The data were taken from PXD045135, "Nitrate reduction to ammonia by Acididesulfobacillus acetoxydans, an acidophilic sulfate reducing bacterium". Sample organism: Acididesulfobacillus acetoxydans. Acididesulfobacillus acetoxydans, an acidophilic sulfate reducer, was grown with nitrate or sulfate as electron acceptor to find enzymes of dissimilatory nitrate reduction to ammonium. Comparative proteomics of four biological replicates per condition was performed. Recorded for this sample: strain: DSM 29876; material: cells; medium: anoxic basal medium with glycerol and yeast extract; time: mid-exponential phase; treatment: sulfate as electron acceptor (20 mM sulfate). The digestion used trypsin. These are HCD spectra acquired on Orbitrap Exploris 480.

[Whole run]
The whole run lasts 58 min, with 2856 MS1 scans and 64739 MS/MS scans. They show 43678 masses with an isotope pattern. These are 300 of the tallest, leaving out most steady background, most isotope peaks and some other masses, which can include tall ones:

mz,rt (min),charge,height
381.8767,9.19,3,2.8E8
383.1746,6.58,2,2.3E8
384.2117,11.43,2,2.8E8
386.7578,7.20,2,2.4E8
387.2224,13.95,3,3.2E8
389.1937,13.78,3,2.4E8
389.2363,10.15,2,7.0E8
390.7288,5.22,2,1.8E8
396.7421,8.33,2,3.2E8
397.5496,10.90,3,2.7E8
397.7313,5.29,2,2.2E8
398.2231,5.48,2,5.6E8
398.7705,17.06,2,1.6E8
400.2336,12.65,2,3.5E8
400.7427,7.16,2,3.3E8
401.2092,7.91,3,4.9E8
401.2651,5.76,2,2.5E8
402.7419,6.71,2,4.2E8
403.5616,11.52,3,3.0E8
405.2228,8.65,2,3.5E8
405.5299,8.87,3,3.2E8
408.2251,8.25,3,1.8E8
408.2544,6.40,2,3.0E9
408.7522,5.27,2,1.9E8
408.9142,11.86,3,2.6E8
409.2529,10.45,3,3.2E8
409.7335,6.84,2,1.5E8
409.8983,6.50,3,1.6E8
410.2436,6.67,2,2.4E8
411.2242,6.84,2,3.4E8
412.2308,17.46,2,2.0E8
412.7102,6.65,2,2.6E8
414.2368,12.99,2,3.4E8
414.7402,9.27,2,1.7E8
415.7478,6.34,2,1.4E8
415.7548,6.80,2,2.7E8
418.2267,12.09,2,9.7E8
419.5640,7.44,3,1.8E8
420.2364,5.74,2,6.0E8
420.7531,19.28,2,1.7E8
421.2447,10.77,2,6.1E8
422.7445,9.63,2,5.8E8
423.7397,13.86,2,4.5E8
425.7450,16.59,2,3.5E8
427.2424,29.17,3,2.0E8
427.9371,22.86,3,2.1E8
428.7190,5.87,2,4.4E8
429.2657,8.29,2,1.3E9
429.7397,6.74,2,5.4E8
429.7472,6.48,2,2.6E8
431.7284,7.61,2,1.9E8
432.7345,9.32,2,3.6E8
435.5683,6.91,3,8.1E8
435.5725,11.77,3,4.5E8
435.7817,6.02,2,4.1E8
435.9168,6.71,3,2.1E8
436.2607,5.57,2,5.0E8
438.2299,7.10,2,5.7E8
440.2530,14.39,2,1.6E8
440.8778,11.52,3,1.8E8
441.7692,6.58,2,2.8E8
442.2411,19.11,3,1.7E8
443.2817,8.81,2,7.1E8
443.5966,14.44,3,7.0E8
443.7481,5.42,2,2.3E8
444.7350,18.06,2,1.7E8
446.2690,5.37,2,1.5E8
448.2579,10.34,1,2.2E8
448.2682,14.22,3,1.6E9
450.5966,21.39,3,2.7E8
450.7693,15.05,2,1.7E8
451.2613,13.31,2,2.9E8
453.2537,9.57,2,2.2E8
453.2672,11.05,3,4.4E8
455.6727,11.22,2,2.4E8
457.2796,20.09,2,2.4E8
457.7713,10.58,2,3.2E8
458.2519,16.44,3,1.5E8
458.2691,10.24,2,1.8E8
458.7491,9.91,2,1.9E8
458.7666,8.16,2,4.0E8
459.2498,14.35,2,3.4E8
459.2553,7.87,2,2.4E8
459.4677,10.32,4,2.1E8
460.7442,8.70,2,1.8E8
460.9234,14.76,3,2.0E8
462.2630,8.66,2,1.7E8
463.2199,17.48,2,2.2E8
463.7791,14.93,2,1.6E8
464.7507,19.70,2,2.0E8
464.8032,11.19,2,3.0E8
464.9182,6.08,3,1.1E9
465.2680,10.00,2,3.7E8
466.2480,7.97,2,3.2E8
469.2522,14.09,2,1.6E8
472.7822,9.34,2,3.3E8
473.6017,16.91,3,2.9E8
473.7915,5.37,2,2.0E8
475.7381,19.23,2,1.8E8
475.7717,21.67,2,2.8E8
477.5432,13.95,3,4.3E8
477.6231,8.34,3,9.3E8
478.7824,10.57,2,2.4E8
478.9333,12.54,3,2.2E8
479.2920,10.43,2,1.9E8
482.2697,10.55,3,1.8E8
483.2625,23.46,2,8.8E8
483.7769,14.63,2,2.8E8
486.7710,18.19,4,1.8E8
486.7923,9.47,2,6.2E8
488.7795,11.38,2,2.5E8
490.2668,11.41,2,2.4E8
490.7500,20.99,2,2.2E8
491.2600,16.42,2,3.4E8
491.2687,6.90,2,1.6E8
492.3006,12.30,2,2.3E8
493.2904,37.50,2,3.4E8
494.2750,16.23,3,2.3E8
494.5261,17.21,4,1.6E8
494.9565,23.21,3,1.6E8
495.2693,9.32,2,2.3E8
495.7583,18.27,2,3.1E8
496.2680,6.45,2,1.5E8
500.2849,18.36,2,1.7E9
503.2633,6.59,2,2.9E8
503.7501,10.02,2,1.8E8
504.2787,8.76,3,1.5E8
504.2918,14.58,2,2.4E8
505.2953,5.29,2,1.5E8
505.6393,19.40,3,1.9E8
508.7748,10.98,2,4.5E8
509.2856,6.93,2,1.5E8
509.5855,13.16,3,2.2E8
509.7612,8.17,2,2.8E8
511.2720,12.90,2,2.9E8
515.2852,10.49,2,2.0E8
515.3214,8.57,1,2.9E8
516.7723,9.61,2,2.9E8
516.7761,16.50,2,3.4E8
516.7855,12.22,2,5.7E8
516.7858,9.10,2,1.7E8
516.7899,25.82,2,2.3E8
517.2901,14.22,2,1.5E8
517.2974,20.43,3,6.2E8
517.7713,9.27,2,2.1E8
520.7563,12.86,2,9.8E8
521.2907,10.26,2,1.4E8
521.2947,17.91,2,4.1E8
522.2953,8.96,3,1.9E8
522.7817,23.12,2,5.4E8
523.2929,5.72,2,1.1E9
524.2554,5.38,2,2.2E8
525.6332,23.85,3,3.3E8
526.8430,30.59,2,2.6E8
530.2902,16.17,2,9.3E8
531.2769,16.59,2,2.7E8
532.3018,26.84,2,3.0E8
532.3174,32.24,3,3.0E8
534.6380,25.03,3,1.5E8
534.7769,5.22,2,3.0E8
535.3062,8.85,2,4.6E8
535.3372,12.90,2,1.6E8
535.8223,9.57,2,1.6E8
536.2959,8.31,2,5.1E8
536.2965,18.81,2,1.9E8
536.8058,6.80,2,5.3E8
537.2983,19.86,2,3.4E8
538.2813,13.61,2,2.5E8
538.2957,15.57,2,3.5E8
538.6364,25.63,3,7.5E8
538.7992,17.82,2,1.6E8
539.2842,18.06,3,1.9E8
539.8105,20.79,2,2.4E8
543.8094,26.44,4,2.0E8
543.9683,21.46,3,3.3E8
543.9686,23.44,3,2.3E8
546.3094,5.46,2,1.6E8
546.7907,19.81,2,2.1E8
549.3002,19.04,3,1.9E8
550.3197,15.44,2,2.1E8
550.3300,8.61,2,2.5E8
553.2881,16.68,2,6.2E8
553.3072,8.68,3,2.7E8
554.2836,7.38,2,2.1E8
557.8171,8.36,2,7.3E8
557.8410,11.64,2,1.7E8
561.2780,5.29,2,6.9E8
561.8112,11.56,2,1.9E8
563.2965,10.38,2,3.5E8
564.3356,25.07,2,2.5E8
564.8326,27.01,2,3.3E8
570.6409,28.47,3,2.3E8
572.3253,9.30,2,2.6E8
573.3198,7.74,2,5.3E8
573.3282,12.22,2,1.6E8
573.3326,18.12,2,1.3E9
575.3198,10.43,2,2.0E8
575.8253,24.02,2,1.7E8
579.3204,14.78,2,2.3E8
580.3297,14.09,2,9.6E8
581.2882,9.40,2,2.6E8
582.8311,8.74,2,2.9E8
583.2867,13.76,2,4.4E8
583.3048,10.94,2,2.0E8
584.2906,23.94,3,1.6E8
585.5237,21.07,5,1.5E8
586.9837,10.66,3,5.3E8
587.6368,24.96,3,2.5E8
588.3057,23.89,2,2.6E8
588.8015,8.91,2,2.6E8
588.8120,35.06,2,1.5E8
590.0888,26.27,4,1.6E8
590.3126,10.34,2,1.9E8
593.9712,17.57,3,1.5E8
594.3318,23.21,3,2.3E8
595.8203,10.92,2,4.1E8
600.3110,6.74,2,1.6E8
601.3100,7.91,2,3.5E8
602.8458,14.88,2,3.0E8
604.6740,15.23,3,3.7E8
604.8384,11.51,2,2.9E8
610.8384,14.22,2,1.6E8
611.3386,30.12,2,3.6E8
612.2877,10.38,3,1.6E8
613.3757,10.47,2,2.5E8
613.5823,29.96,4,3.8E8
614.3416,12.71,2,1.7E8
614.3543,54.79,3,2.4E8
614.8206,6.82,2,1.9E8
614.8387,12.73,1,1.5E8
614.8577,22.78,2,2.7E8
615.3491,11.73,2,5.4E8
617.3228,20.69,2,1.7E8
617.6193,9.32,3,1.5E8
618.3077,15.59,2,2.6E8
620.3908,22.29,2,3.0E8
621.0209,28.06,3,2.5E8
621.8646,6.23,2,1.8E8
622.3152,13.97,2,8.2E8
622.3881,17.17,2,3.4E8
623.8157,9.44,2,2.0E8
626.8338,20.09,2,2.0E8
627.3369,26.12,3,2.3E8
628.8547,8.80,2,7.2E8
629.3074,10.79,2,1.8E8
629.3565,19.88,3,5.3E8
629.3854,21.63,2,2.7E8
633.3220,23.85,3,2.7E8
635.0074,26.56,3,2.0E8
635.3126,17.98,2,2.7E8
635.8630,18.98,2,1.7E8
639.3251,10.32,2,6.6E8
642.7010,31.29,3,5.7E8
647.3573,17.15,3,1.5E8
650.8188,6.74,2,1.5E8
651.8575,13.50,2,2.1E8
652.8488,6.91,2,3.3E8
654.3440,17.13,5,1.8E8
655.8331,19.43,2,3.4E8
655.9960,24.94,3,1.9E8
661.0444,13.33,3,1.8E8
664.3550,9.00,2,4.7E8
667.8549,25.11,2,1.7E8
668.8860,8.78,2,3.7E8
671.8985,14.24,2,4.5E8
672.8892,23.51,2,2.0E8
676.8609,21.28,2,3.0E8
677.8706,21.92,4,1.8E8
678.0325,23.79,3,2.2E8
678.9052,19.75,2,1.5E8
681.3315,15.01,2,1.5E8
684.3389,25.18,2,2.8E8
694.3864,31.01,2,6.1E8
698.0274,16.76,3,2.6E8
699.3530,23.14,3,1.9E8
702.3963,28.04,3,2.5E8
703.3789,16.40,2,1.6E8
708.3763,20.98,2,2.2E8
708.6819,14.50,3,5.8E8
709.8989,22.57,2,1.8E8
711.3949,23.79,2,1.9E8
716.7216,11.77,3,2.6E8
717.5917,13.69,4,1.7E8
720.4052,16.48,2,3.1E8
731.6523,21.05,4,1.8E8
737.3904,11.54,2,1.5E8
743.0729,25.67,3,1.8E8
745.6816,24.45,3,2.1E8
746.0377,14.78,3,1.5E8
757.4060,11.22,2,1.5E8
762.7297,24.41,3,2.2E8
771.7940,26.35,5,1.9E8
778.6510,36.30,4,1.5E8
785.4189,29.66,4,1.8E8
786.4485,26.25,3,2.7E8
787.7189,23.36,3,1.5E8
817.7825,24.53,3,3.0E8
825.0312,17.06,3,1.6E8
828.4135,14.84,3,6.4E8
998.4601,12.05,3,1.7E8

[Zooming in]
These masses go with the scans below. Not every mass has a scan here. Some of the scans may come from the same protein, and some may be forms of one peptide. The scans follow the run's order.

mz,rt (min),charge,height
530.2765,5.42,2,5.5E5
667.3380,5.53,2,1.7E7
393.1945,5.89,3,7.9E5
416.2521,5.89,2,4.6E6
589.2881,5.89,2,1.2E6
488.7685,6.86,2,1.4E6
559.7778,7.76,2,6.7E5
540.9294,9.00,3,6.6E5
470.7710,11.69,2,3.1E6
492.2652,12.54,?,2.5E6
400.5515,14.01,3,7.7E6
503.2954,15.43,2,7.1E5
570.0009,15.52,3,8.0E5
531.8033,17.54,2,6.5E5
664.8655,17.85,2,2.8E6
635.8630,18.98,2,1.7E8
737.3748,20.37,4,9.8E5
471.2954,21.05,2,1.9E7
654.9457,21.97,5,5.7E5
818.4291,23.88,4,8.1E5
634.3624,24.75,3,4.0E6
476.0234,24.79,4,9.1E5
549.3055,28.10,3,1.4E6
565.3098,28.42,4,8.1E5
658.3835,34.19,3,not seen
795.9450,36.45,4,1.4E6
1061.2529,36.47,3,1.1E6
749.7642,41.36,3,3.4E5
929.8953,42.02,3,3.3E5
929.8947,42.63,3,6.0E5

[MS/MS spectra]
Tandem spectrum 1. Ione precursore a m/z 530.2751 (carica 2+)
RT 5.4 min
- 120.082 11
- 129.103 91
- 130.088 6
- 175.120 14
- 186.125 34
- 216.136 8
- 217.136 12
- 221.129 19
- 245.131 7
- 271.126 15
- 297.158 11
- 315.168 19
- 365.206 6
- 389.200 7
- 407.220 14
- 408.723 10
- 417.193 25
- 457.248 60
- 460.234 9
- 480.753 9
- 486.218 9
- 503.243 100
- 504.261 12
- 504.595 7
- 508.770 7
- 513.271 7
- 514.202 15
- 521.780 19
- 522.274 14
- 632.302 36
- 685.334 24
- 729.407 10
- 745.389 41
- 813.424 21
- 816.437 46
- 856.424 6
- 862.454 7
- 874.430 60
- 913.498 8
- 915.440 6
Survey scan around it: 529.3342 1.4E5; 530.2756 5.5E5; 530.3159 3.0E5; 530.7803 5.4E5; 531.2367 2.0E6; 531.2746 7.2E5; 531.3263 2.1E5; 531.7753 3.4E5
Fragment matches: 175.120 y1 +R; 632.302 y5; 745.389 y6 +I; 874.430 y7 +E; 186.125 b2 +GK; 315.168 b3 +E; 856.424 y7-H2O; 297.158 b3-H2O
Proposed peptide: GKEIEEQAR, highly likely, 90%
Source protein: Flagellar assembly protein FliH/Type III secretion system HrpE (DEACI_0268, A0A8S0XCZ6)

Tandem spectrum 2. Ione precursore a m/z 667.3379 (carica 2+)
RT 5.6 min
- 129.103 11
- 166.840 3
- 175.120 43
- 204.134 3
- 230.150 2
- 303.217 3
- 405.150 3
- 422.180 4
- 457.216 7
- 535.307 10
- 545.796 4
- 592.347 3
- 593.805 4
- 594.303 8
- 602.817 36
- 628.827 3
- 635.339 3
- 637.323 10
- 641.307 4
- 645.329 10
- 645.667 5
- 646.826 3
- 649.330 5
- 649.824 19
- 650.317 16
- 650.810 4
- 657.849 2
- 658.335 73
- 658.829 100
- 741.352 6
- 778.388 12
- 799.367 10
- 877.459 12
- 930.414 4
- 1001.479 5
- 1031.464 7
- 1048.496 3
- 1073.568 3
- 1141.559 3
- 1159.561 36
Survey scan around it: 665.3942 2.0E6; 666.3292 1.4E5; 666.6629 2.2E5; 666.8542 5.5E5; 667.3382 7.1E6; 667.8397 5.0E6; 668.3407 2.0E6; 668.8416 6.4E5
Fragment matches: 175.120 y1 +R; 303.217 y2 +K; 535.307 y4 +MT; 778.388 y7 +GGE; 877.459 y8 +V; 545.796 y10++ +GR; 602.817 y11++ +N; 457.216 b4; 799.367 b8; 930.414 b9 +M; 1031.464 b10 +T; 1159.561 b11 +K; 1073.568 y10-NH3; 593.805 y11-H2O++; 594.303 y11-NH3++; 1141.559 b11-H2O; 658.335 prec-H2O++; 658.829 prec-NH3++; 230.150 int. TK
Proposed peptide: ENGRVGGEMTKR, almost certain, 99%
Source protein: Small, acid-soluble spore proteins, alpha/beta type (DEACI_4024, A0A8S0X1K5)

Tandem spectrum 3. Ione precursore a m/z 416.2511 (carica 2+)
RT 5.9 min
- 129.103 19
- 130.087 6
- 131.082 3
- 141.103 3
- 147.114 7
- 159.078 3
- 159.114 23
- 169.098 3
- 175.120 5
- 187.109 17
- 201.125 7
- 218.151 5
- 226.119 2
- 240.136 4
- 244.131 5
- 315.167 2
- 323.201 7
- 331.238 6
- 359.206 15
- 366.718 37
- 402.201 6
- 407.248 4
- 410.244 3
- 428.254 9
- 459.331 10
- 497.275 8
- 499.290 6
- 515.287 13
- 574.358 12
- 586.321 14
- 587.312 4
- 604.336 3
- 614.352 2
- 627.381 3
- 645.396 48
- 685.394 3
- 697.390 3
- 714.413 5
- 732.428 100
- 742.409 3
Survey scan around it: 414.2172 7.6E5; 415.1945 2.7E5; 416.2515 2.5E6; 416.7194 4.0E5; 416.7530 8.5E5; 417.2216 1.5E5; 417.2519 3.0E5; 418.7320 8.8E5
Fragment matches: 147.114 y1 +K; 218.151 y2 +A; 331.238 y3 +L; 459.331 y4 +K; 574.358 y5 +D; 645.396 y6 +A; 323.201 y6++; 732.428 y7 +S; 366.718 y7++; 187.109 b2 +VS; 614.352 b6; 685.394 b7 +A; 129.103 y1-H2O; 130.087 y1-NH3; 201.125 y2-NH3; 627.381 y6-H2O; 714.413 y7-H2O; 169.098 b2-H2O; 240.136 b3-H2O; 159.114 a2; 407.248 prec-H2O++; 131.082 int. SA-CO; 159.078 int. SA; 244.131 int. DK; 315.167 int. ADK; 402.201 int. SADK; 428.254 int. ADKL
Proposed peptide: VSADKLAK, almost certain, 99%
Source protein: CBS domain protein (DEACI_1908, A0A8S0WND8)

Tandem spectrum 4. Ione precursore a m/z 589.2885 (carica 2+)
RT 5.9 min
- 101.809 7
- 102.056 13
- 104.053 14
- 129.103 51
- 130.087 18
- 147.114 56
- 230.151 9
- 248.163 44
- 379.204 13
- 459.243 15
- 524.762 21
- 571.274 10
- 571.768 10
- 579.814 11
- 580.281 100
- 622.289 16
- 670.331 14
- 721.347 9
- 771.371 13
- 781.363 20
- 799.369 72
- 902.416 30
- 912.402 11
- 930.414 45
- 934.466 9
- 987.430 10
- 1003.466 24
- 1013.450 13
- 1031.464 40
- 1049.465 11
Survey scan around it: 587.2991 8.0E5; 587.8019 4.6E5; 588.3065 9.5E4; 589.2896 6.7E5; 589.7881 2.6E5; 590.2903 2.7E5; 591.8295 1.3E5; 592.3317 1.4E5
Against scan 2, the neutral mass is about 156.10 Da lighter. Recurring here: that scan's b8, b9 and b10. Shifted by that mass, divided by the ion's charge: scan 2's y2 to 147.114 (y1 here), y4 to 379.204 (y3 here), y7 to 622.289 (y6 here), y8 to 721.347 (y7 here), y11++ to 524.762 (y10++ here).
Fragment matches: 147.114 y1 +K; 248.163 y2 +T; 379.204 y3 +M; 622.289 y6 +GGE; 721.347 y7 +V; 934.466 y9 +GR; 524.762 y10++ +N; 670.331 b7; 799.369 b8 +E; 930.414 b9 +M; 1031.464 b10 +T; 129.103 y1-H2O; 130.087 y1-NH3; 230.151 y2-H2O; 781.363 b8-H2O; 912.402 b9-H2O; 1013.450 b10-H2O; 102.056 a1; 902.416 a9; 1003.466 a10; 580.281 prec-H2O++; 104.053 Imm-M
Proposed peptide: ENGRVGGEMTK, almost certain, 99%
Source protein: Small, acid-soluble spore proteins, alpha/beta type (DEACI_4024, A0A8S0X1K5)

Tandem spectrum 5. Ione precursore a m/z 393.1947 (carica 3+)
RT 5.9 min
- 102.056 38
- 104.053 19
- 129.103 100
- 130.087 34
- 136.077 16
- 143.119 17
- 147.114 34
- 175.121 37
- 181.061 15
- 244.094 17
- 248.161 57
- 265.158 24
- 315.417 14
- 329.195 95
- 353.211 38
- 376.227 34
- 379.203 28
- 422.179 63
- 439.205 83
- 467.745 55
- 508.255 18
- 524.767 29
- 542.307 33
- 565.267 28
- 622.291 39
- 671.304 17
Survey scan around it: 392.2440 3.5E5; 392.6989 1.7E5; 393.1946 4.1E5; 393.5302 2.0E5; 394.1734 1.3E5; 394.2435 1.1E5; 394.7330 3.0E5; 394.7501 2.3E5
Same neutral mass as scan 4, at another charge and at about the same time. Recurring here: that scan's y1, y2, y3, y6 and y10++.
Fragment matches: 147.114 y1 +K; 248.161 y2 +T; 379.203 y3 +M; 565.267 y5 +GE; 622.291 y6 +G; 467.745 y9++ +GRV; 524.767 y10++ +N; 244.094 b2 +EN; 129.103 y1-H2O; 130.087 y1-NH3; 439.205 b4-H2O; 102.056 a1; 104.053 Imm-M
Proposed peptide: ENGRVGGEMTK, almost certain, 99%
Source protein: Small, acid-soluble spore proteins, alpha/beta type (DEACI_4024, A0A8S0X1K5)

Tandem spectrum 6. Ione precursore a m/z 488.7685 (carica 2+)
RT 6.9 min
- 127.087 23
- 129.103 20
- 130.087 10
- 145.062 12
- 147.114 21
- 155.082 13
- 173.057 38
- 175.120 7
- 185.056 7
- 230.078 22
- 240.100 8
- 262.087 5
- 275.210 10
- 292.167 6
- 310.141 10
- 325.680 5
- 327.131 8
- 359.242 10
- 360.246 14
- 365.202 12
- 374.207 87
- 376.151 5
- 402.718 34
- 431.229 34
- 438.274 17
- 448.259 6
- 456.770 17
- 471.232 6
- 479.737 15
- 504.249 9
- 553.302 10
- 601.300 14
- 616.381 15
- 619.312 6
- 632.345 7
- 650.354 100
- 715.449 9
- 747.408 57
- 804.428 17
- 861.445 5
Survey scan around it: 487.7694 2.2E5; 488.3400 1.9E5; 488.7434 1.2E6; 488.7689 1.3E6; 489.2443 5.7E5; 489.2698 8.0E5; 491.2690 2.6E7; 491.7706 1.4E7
Fragment matches: 175.120 y1 +R; 359.242 y3 +AL; 616.381 y5 +EK; 715.449 y6 +V; 262.087 b2 +M[Oxidation]N; 456.770 prec-CH4SO++
Proposed peptide: M[Oxidation]NVEKALR, highly likely, 90%
Source protein: Heavy-metal-associated domain (DEACI_1059, A0A8S0XAW4)

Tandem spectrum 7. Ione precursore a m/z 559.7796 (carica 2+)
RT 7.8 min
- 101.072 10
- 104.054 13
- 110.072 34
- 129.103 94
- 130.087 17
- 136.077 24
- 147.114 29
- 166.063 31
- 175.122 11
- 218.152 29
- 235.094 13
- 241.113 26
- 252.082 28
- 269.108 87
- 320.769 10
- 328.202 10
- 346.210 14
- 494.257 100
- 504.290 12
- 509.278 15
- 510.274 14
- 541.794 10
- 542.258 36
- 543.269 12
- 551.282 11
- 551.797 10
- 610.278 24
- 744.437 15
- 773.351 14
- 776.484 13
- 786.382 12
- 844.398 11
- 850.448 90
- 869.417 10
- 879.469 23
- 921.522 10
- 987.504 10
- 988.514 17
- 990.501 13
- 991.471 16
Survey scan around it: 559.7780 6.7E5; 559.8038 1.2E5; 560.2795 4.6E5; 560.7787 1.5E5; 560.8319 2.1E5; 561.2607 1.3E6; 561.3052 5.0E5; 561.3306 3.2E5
Fragment matches: 147.114 y1 +K; 218.152 y2 +A; 346.210 y3 +Q; 509.278 y4 +Y; 850.448 y8; 987.504 y9 +H; 494.257 y9++; 269.108 b2 +MH; 610.278 b6; 773.351 b7 +Y; 129.103 y1-H2O; 130.087 y1-NH3; 328.202 y3-H2O; 241.113 a2; 101.072 Imm-Q; 104.054 Imm-M; 110.072 Imm-H; 136.077 Imm-Y
Proposed peptide: MHGGNIYQAK, almost certain, 99%
Source protein: Aminotransferase (DEACI_2585, A0A8S0WPH2)

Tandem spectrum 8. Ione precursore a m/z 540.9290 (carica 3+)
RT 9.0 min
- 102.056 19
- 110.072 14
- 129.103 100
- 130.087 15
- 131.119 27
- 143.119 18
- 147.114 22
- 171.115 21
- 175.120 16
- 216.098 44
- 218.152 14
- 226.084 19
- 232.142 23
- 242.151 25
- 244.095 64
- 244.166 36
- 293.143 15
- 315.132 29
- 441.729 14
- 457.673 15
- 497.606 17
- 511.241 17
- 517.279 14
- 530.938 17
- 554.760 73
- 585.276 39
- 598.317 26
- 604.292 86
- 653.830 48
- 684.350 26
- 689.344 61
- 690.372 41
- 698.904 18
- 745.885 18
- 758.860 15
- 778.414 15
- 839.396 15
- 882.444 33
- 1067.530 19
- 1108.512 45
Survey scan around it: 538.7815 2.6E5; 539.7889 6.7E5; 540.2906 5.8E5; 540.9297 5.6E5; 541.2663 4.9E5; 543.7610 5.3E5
Fragment matches: 147.114 y1 +K; 218.152 y2 +A; 511.241 y10++; 1108.512 y11 +S; 554.760 y11++; 604.292 y12++ +V; 653.830 y13++ +V; 689.344 y14++ +A; 244.095 b2 +NE; 315.132 b3 +A; 129.103 y1-H2O; 130.087 y1-NH3; 226.084 b2-H2O; 216.098 a2; 143.119 int. AV-CO; 171.115 int. AV; 102.056 Imm-E
Proposed peptide: NEAVVSGSAGRDEMAK, highly likely, 90%
Source protein: Heavy-metal-associated domain (DEACI_1059, A0A8S0XAW4)
Likely also present: LQALKGQPTVTHDGR, 3+, precursor 540.97. Ions: 175.120 y1; 232.142 y2; 242.151 b2; 585.276 y5; 684.350 y6; 882.444 y8; 1067.530 y10

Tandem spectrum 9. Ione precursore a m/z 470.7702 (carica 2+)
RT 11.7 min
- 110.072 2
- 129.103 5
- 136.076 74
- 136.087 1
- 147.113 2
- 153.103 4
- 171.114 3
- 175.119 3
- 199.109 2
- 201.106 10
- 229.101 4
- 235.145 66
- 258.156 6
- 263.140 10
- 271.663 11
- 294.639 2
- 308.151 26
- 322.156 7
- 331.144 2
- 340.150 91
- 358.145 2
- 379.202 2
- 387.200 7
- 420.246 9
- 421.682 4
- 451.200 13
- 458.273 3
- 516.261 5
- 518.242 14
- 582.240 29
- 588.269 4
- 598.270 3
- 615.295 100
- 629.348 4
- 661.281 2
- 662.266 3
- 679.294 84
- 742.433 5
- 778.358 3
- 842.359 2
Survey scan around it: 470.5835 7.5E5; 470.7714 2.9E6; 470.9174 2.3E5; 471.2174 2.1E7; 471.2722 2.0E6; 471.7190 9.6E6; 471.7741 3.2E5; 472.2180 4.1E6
Fragment matches: 147.113 y1 +K; 379.202 y3 +MT; 516.261 y4 +H; 629.348 y5 +I; 742.433 y6 +L; 420.246 y7++ +P; 199.109 b2 +TP; 129.103 y1-H2O; 171.114 a2; 110.072 Imm-H
Proposed peptide: TPLIHMTK, highly likely, 90%
Source protein: 7-cyano-7-deazaguanine synthase (queC, A0A8S0XY03)
Likely also present: VYPMEM[Oxidation]R, 2+, precursor 471.22. Ions: 175.119 y1; 263.140 b2; 322.156 y2; 451.200 y3; 582.240 y4; 679.294 y5; 842.359 y6

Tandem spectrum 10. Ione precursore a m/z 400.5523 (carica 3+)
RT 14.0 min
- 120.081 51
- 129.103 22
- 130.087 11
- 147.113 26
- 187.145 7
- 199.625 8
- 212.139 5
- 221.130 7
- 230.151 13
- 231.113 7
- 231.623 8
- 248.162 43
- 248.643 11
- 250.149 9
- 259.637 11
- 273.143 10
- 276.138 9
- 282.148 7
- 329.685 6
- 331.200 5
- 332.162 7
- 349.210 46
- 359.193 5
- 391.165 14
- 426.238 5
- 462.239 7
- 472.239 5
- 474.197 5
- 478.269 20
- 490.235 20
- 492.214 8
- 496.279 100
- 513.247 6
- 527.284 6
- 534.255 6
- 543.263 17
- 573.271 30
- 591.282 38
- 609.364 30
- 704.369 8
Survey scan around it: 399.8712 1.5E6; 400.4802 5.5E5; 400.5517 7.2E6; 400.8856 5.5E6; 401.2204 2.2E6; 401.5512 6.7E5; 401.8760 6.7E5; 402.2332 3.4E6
Fragment matches: 490.235 y4; 591.282 y5 +T; 609.364 b6; 573.271 y5-H2O
Proposed peptide: LPLVDATEGER, about even, 60%
Source protein: 4-hydroxy-tetrahydrodipicolinate synthase (dapA, A0A8S0X6H2), if the peptide is right

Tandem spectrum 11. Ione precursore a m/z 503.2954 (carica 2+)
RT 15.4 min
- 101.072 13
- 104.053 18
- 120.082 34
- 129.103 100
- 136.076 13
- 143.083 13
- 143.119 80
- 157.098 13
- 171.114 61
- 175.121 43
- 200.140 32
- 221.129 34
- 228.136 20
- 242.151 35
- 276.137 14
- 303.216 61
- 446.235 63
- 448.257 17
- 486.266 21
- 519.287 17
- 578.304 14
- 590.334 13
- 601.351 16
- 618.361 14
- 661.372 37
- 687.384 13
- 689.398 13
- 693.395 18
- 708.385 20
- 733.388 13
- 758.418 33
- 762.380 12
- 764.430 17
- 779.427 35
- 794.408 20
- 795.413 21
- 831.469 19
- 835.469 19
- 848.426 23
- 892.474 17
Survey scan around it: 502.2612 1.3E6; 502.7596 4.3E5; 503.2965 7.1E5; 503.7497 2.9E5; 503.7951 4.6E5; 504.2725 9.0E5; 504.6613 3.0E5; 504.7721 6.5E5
Fragment matches: 693.395 y7; 764.430 y8 +A; 835.469 y9 +A; 171.114 b2 +AV; 242.151 b3 +A; 831.469 b9; 157.098 y2-H2O; 143.119 a2; 448.257 int. GYKV; 136.076 Imm-Y
Proposed peptide: AVAAAGYKVVG, highly likely, 90%
Source protein: Heavy-metal-associated domain (DEACI_1059, A0A8S0XAW4)

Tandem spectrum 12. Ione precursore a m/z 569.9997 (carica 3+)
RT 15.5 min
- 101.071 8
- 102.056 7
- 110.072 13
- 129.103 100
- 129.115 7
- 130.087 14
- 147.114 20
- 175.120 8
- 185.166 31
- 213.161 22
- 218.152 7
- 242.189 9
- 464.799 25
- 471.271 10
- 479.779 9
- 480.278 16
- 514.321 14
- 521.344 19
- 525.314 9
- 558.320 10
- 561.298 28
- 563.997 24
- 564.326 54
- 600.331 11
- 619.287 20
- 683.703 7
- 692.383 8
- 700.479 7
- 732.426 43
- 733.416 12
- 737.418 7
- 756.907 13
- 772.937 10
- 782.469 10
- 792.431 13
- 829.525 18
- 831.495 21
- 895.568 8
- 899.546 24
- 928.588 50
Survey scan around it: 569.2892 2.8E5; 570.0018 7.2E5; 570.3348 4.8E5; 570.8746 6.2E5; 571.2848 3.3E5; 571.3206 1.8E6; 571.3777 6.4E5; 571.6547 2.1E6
Compared with scan 3, the neutral mass is about 876.49 Da heavier. Shared peaks include scan 3's y1, y2 and y7.
Fragment matches: 147.114 y1 +K; 218.152 y2 +A; 732.426 y7; 831.495 y8 +V; 129.103 y1-H2O; 130.087 y1-NH3; 619.287 b6-NH3; 479.779 b9-H2O++; 480.278 b9-NH3++; 737.418 b14-NH3++; 772.937 b15-NH3++; 101.071 a1; 563.997 prec-H2O+++; 564.326 prec-NH3+++; 102.056 Imm-E; 110.072 Imm-H
Proposed peptide: QGEHLALKVSADKLAK, highly likely, 90%
Source protein: CBS domain protein (DEACI_1908, A0A8S0WND8)

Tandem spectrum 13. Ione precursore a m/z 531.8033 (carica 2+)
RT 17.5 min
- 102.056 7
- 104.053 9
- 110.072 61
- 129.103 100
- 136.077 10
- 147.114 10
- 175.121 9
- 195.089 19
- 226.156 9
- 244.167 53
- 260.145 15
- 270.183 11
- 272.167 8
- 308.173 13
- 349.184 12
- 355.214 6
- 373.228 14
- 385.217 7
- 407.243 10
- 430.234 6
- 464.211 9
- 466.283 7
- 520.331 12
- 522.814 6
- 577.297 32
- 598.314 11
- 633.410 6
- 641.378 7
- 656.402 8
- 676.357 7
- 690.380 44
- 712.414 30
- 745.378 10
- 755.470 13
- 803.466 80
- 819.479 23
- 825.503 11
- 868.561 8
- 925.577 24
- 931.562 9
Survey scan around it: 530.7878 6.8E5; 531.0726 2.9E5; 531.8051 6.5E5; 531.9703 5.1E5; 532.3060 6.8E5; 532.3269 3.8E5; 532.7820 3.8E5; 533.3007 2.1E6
Fragment matches: 175.121 y1 +R; 349.184 y3 +SS; 464.211 y4 +D; 577.297 y5 +L; 690.380 y6 +I; 803.466 y7 +L; 931.562 y8 +K; 466.283 y8++; 260.145 b2 +MK; 373.228 b3 +L; 355.214 b3-H2O; 104.053 Imm-M
Proposed peptide: MKLILDSSR, almost certain, 99%
Source protein: 4Fe-4S dicluster domain (DEACI_1280, A0A8S0XVV7)
Likely also present: HGIVLLGEPK, 2+, precursor 531.82. Ions: 147.114 y1; 195.089 b2; 244.167 y2; 308.173 b3; 407.243 b4; 430.234 y4; 633.410 b6; 656.402 y6; 755.470 y7; 819.479 b8; 925.577 y9

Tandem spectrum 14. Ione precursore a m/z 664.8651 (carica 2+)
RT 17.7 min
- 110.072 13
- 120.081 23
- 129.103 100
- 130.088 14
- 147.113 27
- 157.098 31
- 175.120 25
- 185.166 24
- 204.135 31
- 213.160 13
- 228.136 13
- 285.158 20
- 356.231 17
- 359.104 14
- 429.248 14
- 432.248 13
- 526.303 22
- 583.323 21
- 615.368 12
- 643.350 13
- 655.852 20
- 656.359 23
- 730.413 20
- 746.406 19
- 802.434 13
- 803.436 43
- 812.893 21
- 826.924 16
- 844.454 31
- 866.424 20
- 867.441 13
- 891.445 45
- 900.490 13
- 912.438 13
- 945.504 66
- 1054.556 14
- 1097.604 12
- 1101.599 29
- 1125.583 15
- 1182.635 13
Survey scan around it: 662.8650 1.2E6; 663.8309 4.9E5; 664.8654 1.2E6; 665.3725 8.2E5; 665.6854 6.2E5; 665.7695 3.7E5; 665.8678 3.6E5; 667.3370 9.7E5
Fragment matches: 147.113 y1 +K; 204.135 y2 +G; 432.248 y4 +DL; 730.413 y7 +AQV; 844.454 y8 +N; 945.504 y9 +T; 1101.599 y11 +GV; 157.098 b2 +GV; 228.136 b3 +A; 285.158 b4 +G; 130.088 y1-NH3; 129.103 a2; 656.359 prec-NH3++
Proposed peptide: GVAGVTNAQVDLGK, almost certain, 99%
Source protein: Heavy-metal-associated domain (DEACI_1059, A0A8S0XAW4)
Likely also present: MRTILMGPPGAGK, 2+, precursor 664.86. Ions: 429.248 y5; 526.303 y6; 583.323 y7; 615.368 b5; 746.406 b6; 803.436 b7; 900.490 b8; 1054.556 b10

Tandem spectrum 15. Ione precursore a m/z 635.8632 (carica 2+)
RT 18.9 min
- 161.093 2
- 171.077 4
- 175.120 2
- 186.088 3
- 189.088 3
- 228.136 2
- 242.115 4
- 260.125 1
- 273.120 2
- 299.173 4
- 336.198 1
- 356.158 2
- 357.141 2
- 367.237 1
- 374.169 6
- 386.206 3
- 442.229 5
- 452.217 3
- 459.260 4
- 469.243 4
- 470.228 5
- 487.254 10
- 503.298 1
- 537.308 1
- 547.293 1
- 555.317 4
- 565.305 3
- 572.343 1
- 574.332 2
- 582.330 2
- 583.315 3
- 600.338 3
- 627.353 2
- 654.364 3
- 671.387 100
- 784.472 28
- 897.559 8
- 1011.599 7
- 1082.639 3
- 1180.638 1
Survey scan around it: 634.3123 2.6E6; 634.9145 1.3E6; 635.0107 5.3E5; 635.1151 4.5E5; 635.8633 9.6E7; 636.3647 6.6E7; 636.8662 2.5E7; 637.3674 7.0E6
Fragment matches: 175.120 y1 +R; 503.298 y4 +TVQ; 574.332 y5 +A; 671.387 y6 +P; 336.198 y6++; 784.472 y7 +L; 897.559 y8 +L; 1011.599 y9 +N; 1082.639 y10 +A; 189.088 b2 +TS; 260.125 b3 +A; 374.169 b4 +N; 487.254 b5 +L; 600.338 b6 +L; 654.364 y6-NH3; 171.077 b2-H2O; 242.115 b3-H2O; 356.158 b4-H2O; 357.141 b4-NH3; 469.243 b5-H2O; 470.228 b5-NH3; 582.330 b6-H2O; 583.315 b6-NH3; 161.093 a2; 459.260 a5; 572.343 a6; 627.353 prec-NH3++; 186.088 int. AN; 228.136 int. NL; 273.120 int. SAN; 299.173 int. ANL; 386.206 int. SANL
Proposed peptide: TSANLLPATVQR, almost certain, 99%
Source protein: 4-hydroxy-tetrahydrodipicolinate synthase (dapA, A0A8S0X6H2)

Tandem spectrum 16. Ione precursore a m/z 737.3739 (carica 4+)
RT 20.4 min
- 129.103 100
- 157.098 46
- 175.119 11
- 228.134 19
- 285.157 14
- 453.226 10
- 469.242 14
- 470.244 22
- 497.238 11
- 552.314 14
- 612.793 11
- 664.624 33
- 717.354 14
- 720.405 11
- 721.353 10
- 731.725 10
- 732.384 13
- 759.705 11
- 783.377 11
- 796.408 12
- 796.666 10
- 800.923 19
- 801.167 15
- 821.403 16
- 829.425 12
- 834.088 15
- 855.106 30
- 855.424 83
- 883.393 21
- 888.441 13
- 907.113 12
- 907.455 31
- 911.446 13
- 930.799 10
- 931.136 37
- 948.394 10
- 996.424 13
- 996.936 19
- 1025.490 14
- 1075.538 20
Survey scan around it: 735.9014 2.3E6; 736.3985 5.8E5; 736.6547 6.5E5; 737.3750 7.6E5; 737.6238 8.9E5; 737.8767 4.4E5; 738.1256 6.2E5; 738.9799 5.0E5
Against scan 14, this peptide measures about 1617.75 Da heavier. Recurring here: that scan's b2, b3 and b4.
Fragment matches: 911.446 y18++; 1025.490 y20++ +DL; 759.705 y22+++ +QV; 783.377 y23+++ +A; 821.403 y24+++ +N; 907.113 y27+++ +GVT; 930.799 y28+++ +A; 157.098 b2 +GV; 228.134 b3 +A; 285.157 b4 +G; 129.103 a2; 907.455 y27+++ iso1
Proposed peptide: GVAGVTNAQVDLGKNEAVVSGSAGRDEM[Oxidation]AK, highly likely, 90%
Source protein: Heavy-metal-associated domain (DEACI_1059, A0A8S0XAW4)

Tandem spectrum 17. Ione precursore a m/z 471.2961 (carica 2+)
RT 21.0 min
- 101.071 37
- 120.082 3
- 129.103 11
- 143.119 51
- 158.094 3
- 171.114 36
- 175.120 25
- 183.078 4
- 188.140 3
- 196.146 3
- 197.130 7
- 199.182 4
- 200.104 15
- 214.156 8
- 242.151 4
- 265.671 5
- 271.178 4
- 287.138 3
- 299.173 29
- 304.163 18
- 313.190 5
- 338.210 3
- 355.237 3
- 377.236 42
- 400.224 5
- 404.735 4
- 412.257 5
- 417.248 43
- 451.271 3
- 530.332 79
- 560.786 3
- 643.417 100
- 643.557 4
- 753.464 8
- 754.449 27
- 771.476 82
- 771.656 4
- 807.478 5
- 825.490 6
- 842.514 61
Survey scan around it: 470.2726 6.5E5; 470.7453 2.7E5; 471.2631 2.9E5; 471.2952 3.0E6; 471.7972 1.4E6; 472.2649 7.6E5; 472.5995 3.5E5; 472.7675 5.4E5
Fragment matches: 175.120 y1 +R; 304.163 y2 +E; 417.248 y3 +L; 530.332 y4 +L; 265.671 y4++; 643.417 y5 +L; 771.476 y6 +Q; 842.514 y7 +A; 171.114 b2 +VA; 299.173 b3 +Q; 412.257 b4 +L; 158.094 y1-NH3; 287.138 y2-NH3; 400.224 y3-NH3; 753.464 y6-H2O; 754.449 y6-NH3; 377.236 y6-H2O++; 825.490 y7-NH3; 143.119 a2; 271.178 a3; 200.104 int. AQ; 214.156 int. QL-CO; 242.151 int. QL; 313.190 int. AQL; 355.237 int. QLL; 101.071 Imm-Q
Proposed peptide: VAQLLLER, almost certain, 98%
Source protein: Cobalt-precorrin-7 (C15)-methyltransferase [decarboxylating]/trimethylsulfonium-tetrahydrofolate N-methyltransferase (DEACI_2573, A0A8S0WGH9)

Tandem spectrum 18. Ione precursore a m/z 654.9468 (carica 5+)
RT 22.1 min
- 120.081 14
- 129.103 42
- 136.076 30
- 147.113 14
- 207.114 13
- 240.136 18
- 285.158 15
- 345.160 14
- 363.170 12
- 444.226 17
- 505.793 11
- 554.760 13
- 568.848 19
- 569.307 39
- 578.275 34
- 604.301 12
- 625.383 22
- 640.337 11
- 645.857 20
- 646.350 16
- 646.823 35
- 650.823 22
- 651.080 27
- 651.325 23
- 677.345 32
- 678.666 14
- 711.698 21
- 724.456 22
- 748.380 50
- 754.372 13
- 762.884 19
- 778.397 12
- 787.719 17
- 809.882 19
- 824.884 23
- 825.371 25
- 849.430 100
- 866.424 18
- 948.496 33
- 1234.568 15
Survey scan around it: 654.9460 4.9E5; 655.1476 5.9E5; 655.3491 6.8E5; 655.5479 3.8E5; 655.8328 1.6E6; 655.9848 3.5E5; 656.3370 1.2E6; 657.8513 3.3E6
Against scan 8, the neutral mass is about 1649.93 Da heavier. Recurring here: that scan's y1, y11++ and y12++.
Fragment matches: 147.113 y1 +K; 554.760 y11++; 604.301 y12++ +V; 640.337 y19+++; 678.666 y20+++ +D; 711.698 y21+++ +V; 754.372 y22+++ +Q; 625.383 b7; 724.456 b8 +V; 505.793 b11++ +TNA; 129.103 y1-H2O; 866.424 y17-NH3++
Proposed peptide: ALRGVAGVTNAQVDLGKNEAVVSGSAGRDEMAK, highly likely, 90%
Source protein: Heavy-metal-associated domain (DEACI_1059, A0A8S0XAW4)
Likely also present: FGGTVTAVSMGGAR, 2+, precursor 655.83. Ions: 363.170 b4; 578.275 y6; 677.345 y7; 748.380 y8; 849.430 y9; 948.496 y10

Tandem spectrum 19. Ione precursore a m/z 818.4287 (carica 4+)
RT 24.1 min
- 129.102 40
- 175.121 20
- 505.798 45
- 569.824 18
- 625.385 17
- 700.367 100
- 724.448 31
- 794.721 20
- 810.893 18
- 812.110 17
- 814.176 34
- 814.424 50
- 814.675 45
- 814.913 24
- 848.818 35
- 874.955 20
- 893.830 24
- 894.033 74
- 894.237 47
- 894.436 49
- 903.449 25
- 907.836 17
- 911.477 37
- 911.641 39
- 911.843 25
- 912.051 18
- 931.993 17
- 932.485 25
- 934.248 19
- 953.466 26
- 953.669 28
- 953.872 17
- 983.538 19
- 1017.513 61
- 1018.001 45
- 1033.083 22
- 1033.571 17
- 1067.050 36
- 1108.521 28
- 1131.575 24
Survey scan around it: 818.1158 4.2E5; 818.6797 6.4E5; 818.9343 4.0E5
Same neutral mass as scan 18, in a different charge state, but 2 min later. Recurring here: that scan's b7, b8 and b11++.
Fragment matches: 1108.521 y11; 810.893 y16++; 874.955 y17++ +K; 903.449 y18++ +G; 1017.513 y20++ +DL; 1067.050 y21++ +V; 625.385 b7; 724.448 b8 +V; 505.798 b11++ +TNA; 569.824 b12++ +Q; 129.102 y1-H2O; 894.436 y18-H2O++; 814.176 prec-NH3++++; 814.424 prec-NH3++++ iso1; 814.675 prec-NH3++++ iso2
Proposed peptide: ALRGVAGVTNAQVDLGKNEAVVSGSAGRDEMAK, highly likely, 90%
Source protein: Heavy-metal-associated domain (DEACI_1059, A0A8S0XAW4)

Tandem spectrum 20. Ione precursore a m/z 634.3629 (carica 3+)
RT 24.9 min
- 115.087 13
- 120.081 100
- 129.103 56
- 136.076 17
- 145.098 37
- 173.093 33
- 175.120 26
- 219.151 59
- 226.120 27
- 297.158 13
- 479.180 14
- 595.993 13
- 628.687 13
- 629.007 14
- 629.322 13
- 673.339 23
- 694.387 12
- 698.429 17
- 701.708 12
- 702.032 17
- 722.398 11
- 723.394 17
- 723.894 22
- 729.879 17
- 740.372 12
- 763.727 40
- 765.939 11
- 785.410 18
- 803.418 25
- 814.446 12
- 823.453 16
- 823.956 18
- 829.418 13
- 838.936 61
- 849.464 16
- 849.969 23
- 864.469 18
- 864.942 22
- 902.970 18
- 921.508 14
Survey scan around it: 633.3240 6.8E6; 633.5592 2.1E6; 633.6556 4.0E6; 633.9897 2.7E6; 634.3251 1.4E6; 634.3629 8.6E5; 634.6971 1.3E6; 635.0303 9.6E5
Fragment matches: 175.120 y1 +R; 765.939 y13++; 823.453 y14++ +D; 722.398 b12++; 814.446 b14++ +PS; 628.687 prec-NH3+++; 120.081 Imm-F; 823.956 y14++ iso1
Proposed peptide: VRDIVVERESLFPSVR, highly likely, 90%
Source protein: CBS domain protein (DEACI_1908, A0A8S0WND8)

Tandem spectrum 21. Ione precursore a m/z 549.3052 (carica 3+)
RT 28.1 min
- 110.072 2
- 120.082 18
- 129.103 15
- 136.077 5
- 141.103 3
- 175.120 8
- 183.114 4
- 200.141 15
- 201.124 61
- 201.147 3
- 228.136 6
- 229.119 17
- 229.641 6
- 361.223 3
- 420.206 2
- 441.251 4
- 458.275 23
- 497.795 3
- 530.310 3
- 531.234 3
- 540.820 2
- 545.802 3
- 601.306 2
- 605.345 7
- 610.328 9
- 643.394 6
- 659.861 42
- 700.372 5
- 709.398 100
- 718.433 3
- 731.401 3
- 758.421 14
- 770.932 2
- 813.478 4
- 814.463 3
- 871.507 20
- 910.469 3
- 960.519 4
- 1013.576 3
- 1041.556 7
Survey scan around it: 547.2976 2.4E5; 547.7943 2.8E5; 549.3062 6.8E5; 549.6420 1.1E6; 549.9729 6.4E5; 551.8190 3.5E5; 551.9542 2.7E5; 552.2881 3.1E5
Fragment matches: 175.120 y1 +R; 361.223 y3 +SV; 458.275 y4 +P; 229.641 y4++; 605.345 y5 +F; 718.433 y6 +L; 545.802 y9++ +RES; 610.328 y10++ +E; 659.861 y11++ +V; 709.398 y12++ +V; 229.119 b2 +DI; 1041.556 b9; 441.251 y4-NH3; 910.469 b8-H2O; 201.124 a2; 120.082 Imm-F
Proposed peptide: DIVVERESLFPSVR, almost certain, 99%
Source protein: CBS domain protein (DEACI_1908, A0A8S0WND8)
Likely also present: NIIDLGLNAR, 2+, precursor 549.82. Ions: 228.136 b2; 530.310 y5; 643.394 y6; 758.421 y7; 871.507 y8

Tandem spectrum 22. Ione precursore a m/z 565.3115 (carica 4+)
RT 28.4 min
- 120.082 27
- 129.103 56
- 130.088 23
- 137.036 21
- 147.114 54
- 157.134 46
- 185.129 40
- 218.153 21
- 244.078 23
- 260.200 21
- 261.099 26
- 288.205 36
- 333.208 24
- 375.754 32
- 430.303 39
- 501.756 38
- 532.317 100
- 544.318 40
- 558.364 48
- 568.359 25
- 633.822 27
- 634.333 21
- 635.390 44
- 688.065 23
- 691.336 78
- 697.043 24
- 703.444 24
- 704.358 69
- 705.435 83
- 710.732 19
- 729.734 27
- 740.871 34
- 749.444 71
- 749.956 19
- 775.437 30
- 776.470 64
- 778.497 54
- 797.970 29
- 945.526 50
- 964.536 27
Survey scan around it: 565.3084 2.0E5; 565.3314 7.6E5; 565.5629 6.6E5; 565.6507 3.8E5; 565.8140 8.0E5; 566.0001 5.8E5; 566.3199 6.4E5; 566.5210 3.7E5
Fragment matches: 147.114 y1 +K; 218.153 y2 +A; 633.822 y11++; 691.336 y12++ +D; 740.871 y13++ +V; 710.732 y19+++; 729.734 y20+++ +G; 568.359 b6; 333.208 b7++ +P; 778.497 b8 +L; 532.317 b11++ +VDA; 129.103 y1-H2O; 130.088 y1-NH3
Proposed peptide: AGGLRLPLVDATEGEREYLAK, almost certain, 99%
Source protein: 4-hydroxy-tetrahydrodipicolinate synthase (dapA, A0A8S0X6H2)

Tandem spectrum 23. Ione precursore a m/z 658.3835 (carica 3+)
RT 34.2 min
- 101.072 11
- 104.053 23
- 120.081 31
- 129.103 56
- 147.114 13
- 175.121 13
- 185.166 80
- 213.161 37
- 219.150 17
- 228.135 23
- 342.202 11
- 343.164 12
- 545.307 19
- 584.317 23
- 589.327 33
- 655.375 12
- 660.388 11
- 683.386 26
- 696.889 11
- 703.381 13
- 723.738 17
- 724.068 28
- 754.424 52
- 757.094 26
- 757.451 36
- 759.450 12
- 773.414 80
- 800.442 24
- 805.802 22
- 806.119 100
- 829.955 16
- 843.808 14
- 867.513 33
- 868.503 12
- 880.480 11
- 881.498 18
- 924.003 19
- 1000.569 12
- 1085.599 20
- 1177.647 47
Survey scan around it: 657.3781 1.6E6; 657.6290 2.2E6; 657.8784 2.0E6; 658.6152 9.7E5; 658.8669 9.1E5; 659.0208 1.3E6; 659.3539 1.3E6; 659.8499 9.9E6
Fragment matches: nothing assigned
Proposed peptide: not identified

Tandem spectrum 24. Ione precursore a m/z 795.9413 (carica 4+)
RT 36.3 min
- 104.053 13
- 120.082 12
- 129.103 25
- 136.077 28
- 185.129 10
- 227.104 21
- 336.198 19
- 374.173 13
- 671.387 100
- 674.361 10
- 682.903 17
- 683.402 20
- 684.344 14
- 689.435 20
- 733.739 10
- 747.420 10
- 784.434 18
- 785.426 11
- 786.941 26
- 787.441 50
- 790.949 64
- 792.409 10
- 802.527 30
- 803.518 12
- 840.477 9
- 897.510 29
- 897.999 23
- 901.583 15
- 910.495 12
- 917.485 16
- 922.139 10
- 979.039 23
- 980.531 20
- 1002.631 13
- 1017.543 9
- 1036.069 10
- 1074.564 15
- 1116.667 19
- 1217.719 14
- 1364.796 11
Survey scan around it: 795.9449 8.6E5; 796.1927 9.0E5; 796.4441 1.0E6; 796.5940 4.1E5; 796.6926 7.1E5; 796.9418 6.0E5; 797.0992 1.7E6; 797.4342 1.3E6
Fragment matches: 671.387 y6; 336.198 y6++; 790.949 y15++; 840.477 y16++ +V; 897.510 y17++ +N; 979.039 y18++ +Y; 185.129 b2 +AL; 784.434 b8; 980.531 b10 +PV; 104.053 Imm-M; 136.077 Imm-Y
Proposed peptide: ALAQATDLPVMLYNVPGRTSANLLPATVQR, highly likely, 90%
Source protein: 4-hydroxy-tetrahydrodipicolinate synthase (dapA, A0A8S0X6H2)

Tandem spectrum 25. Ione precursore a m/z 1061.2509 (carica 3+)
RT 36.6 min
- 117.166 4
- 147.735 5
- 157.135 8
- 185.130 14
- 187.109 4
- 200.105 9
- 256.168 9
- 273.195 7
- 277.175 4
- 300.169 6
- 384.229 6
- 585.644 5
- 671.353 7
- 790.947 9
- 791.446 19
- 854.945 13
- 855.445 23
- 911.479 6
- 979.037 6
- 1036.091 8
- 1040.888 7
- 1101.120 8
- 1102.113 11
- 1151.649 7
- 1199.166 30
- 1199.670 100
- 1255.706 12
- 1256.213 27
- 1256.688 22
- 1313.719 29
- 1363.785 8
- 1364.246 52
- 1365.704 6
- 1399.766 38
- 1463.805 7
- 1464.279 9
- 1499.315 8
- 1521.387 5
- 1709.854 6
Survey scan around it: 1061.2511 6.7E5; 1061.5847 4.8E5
Fragment matches: 791.446 y15++; 1036.091 y19++; 1199.670 y22++ +PVM; 1256.213 y23++ +L; 1313.719 y24++ +D; 1364.246 y25++ +T; 1399.766 y26++ +A; 1463.805 y27++ +Q; 1499.315 y28++ +A; 185.130 b2 +AL; 256.168 b3 +A; 384.229 b4 +Q; 671.353 b7 +ATD; 1199.166 b23++; 1255.706 b24++ +L; 157.135 a2; 200.105 int. AQ
Proposed peptide: ALAQATDLPVMLYNVPGRTSANLLPATVQ[Deamidated]R, about even, 40%; else ALAQATDLPVMLYNVPGRTSAN[Deamidated]LLPATVQR, less likely, 35%
The doubt is over which residue is modified.
Source protein: 4-hydroxy-tetrahydrodipicolinate synthase (dapA, A0A8S0X6H2), if the peptide is right

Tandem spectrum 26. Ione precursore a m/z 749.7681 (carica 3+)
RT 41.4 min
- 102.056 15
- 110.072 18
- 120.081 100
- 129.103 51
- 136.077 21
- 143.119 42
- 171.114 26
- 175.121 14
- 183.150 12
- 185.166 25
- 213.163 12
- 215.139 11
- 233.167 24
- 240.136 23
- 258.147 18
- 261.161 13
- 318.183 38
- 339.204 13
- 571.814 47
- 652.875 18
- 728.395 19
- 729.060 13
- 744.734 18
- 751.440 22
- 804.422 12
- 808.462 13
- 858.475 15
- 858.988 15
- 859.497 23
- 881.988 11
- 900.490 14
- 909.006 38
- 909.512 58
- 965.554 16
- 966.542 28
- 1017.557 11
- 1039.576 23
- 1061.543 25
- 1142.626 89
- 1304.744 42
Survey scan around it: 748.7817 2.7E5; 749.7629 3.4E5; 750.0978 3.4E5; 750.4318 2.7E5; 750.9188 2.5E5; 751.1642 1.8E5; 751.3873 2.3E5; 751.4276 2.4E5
Fragment matches: 1304.744 y12; 652.875 y12++; 858.475 y16++; 909.006 y17++ +T; 965.554 y18++ +I; 171.114 b2 +GI; 318.183 b3 +F; 129.103 y1-H2O; 900.490 y17-NH3++; 143.119 a2; 120.081 Imm-F; 909.512 y17++ iso1
Proposed peptide: GIFITTNPVPIKALVNMSGFK, highly likely, 90%
Source protein: 4-hydroxy-tetrahydrodipicolinate synthase (dapA, A0A8S0X6H2)

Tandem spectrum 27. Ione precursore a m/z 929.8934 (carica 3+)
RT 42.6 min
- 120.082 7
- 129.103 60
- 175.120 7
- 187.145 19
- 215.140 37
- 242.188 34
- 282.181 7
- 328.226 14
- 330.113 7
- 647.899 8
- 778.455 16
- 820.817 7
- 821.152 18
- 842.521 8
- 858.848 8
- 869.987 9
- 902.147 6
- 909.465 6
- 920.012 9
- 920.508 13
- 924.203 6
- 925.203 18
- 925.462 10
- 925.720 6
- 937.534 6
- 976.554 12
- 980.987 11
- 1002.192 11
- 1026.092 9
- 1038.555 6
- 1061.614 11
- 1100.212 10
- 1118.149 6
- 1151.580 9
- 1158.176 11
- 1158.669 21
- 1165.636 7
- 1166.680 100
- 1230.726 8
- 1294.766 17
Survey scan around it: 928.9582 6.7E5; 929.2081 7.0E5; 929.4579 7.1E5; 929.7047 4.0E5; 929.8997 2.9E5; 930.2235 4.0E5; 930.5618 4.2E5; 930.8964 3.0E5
Fragment matches: 175.120 y1 +R; 842.521 y7; 647.899 y11++; 920.012 y17++; 976.554 y18++ +L; 1026.092 y19++ +V; 1061.614 y20++ +A; 1118.149 y21++ +L; 1166.680 y22++ +P; 1230.726 y23++ +K; 820.817 y23+++; 215.140 b2 +TI; 328.226 b3 +L; 1158.176 y22-NH3++; 187.145 a2; 242.188 int. LK; 282.181 int. PLA; 821.152 y23+++ iso1; 920.508 y17++ iso1; 1158.669 y22-NH3++ iso1
Proposed peptide: TILKPLAVLTGGNNTPQKVAQLLLER, highly likely, 90%
Source protein: Cobalt-precorrin-7 (C15)-methyltransferase [decarboxylating]/trimethylsulfonium-tetrahydrofolate N-methyltransferase (DEACI_2573, A0A8S0WGH9)

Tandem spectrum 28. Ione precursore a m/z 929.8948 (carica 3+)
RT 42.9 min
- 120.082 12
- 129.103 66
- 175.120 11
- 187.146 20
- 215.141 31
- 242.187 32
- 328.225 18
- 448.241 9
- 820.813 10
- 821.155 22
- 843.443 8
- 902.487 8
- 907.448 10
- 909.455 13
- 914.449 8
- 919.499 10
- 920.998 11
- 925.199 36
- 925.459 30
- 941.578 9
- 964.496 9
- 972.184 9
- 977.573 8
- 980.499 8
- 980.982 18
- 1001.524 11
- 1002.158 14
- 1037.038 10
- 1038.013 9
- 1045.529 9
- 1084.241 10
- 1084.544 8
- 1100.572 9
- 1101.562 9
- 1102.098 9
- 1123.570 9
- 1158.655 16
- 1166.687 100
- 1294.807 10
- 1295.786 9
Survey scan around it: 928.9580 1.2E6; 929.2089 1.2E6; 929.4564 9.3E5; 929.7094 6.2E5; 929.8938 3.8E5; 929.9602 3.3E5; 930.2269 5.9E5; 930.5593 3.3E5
The same precursor as scan 27 and at about the same time. Shared peaks include that scan's b2, b3, y1 and y22++.
Fragment matches: 175.120 y1 +R; 941.578 y8; 1294.807 y11 +PQK; 1166.687 y22++; 215.141 b2 +TI; 328.225 b3 +L; 187.146 a2
Proposed peptide: TILKPLAVLTGGNNTPQKVAQLLLER, about even, 60%
Source protein: Cobalt-precorrin-7 (C15)-methyltransferase [decarboxylating]/trimethylsulfonium-tetrahydrofolate N-methyltransferase (DEACI_2573, A0A8S0WGH9), if the peptide is right

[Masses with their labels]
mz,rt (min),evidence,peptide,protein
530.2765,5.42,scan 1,GKEIEEQAR,Flagellar assembly protein FliH/Type III secretion system HrpE (A0A8S0XCZ6)
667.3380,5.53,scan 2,ENGRVGGEMTKR,"Small, acid-soluble spore proteins, alpha/beta type (A0A8S0X1K5)"
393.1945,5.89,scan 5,ENGRVGGEMTK,"Small, acid-soluble spore proteins, alpha/beta type (A0A8S0X1K5)"
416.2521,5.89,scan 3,VSADKLAK,CBS domain protein (A0A8S0WND8)
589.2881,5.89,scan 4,ENGRVGGEMTK,"Small, acid-soluble spore proteins, alpha/beta type (A0A8S0X1K5)"
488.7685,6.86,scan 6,M[Oxidation]NVEKALR,Heavy-metal-associated domain (A0A8S0XAW4)
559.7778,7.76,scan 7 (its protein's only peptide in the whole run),MHGGNIYQAK,Aminotransferase (A0A8S0WPH2) (rests on one peptide)
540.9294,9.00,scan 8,NEAVVSGSAGRDEMAK,Heavy-metal-associated domain (A0A8S0XAW4)
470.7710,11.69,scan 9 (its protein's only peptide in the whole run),TPLIHMTK,queC (rests on one peptide)
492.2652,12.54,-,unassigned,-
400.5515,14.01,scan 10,LPLVDATEGER (uncertain),"dapA, if the peptide is right"
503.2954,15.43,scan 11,AVAAAGYKVVG,Heavy-metal-associated domain (A0A8S0XAW4)
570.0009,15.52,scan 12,QGEHLALKVSADKLAK,CBS domain protein (A0A8S0WND8)
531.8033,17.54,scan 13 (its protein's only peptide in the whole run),MKLILDSSR,4Fe-4S dicluster domain (A0A8S0XVV7) (rests on one peptide)
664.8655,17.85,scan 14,GVAGVTNAQVDLGK,Heavy-metal-associated domain (A0A8S0XAW4)
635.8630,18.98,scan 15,TSANLLPATVQR,dapA
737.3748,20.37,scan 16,GVAGVTNAQVDLGKNEAVVSGSAGRDEM[Oxidation]AK,Heavy-metal-associated domain (A0A8S0XAW4)
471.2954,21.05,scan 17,VAQLLLER,Cobalt-precorrin-7 (C15)-methyltransferase [decarboxylating]/trimethylsulfonium-tetrahydrofolate N-methyltransferase (A0A8S0WGH9)
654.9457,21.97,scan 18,ALRGVAGVTNAQVDLGKNEAVVSGSAGRDEMAK,Heavy-metal-associated domain (A0A8S0XAW4)
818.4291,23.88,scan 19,ALRGVAGVTNAQVDLGKNEAVVSGSAGRDEMAK,Heavy-metal-associated domain (A0A8S0XAW4)
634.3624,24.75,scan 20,VRDIVVERESLFPSVR,CBS domain protein (A0A8S0WND8)
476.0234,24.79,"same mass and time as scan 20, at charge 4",VRDIVVERESLFPSVR,CBS domain protein (A0A8S0WND8)
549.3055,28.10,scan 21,DIVVERESLFPSVR,CBS domain protein (A0A8S0WND8)
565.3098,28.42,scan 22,AGGLRLPLVDATEGEREYLAK,dapA
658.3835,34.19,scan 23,unassigned,-
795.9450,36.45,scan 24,ALAQATDLPVMLYNVPGRTSANLLPATVQR,dapA
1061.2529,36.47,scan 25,ALAQATDLPVMLYNVPGRTSANLLPATVQ[Deamidated]R (only a guess),"dapA, if the peptide is right"
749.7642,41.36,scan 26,GIFITTNPVPIKALVNMSGFK,dapA
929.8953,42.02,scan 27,TILKPLAVLTGGNNTPQKVAQLLLER,Cobalt-precorrin-7 (C15)-methyltransferase [decarboxylating]/trimethylsulfonium-tetrahydrofolate N-methyltransferase (A0A8S0WGH9)
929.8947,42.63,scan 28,TILKPLAVLTGGNNTPQKVAQLLLER (uncertain),"Cobalt-precorrin-7 (C15)-methyltransferase [decarboxylating]/trimethylsulfonium-tetrahydrofolate N-methyltransferase (A0A8S0WGH9), if the peptide is right"

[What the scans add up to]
- Scans 2, 4 and 5: 2 peptides of Small, acid-soluble spore proteins, alpha/beta type (DEACI_4024, A0A8S0X1K5). These scans cover residues 42-53 of its 68 residues.
- Scans 3, 12, 20 and 21: 4 peptides of CBS domain protein (DEACI_1908, A0A8S0WND8). These scans cover residues 28-43 and 167-182 of its 412 residues.
- Scans 6, 8, 11, 14, 16, 18 and 19: 6 peptides of Heavy-metal-associated domain (DEACI_1059, A0A8S0XAW4). These scans cover residues 19-67 of its 67 residues.
- Scans 15, 22, 24 and 26: 4 peptides of 4-hydroxy-tetrahydrodipicolinate synthase (dapA, A0A8S0X6H2). These scans cover residues 125-154 and 246-287 of its 295 residues. Scans 10 and 25 may belong here too.
- Scans 17 and 27: 2 peptides of Cobalt-precorrin-7 (C15)-methyltransferase [decarboxylating]/trimethylsulfonium-tetrahydrofolate N-methyltransferase (DEACI_2573, A0A8S0WGH9). These scans cover residues 135-160 of its 405 residues. Scan 28 may belong here too.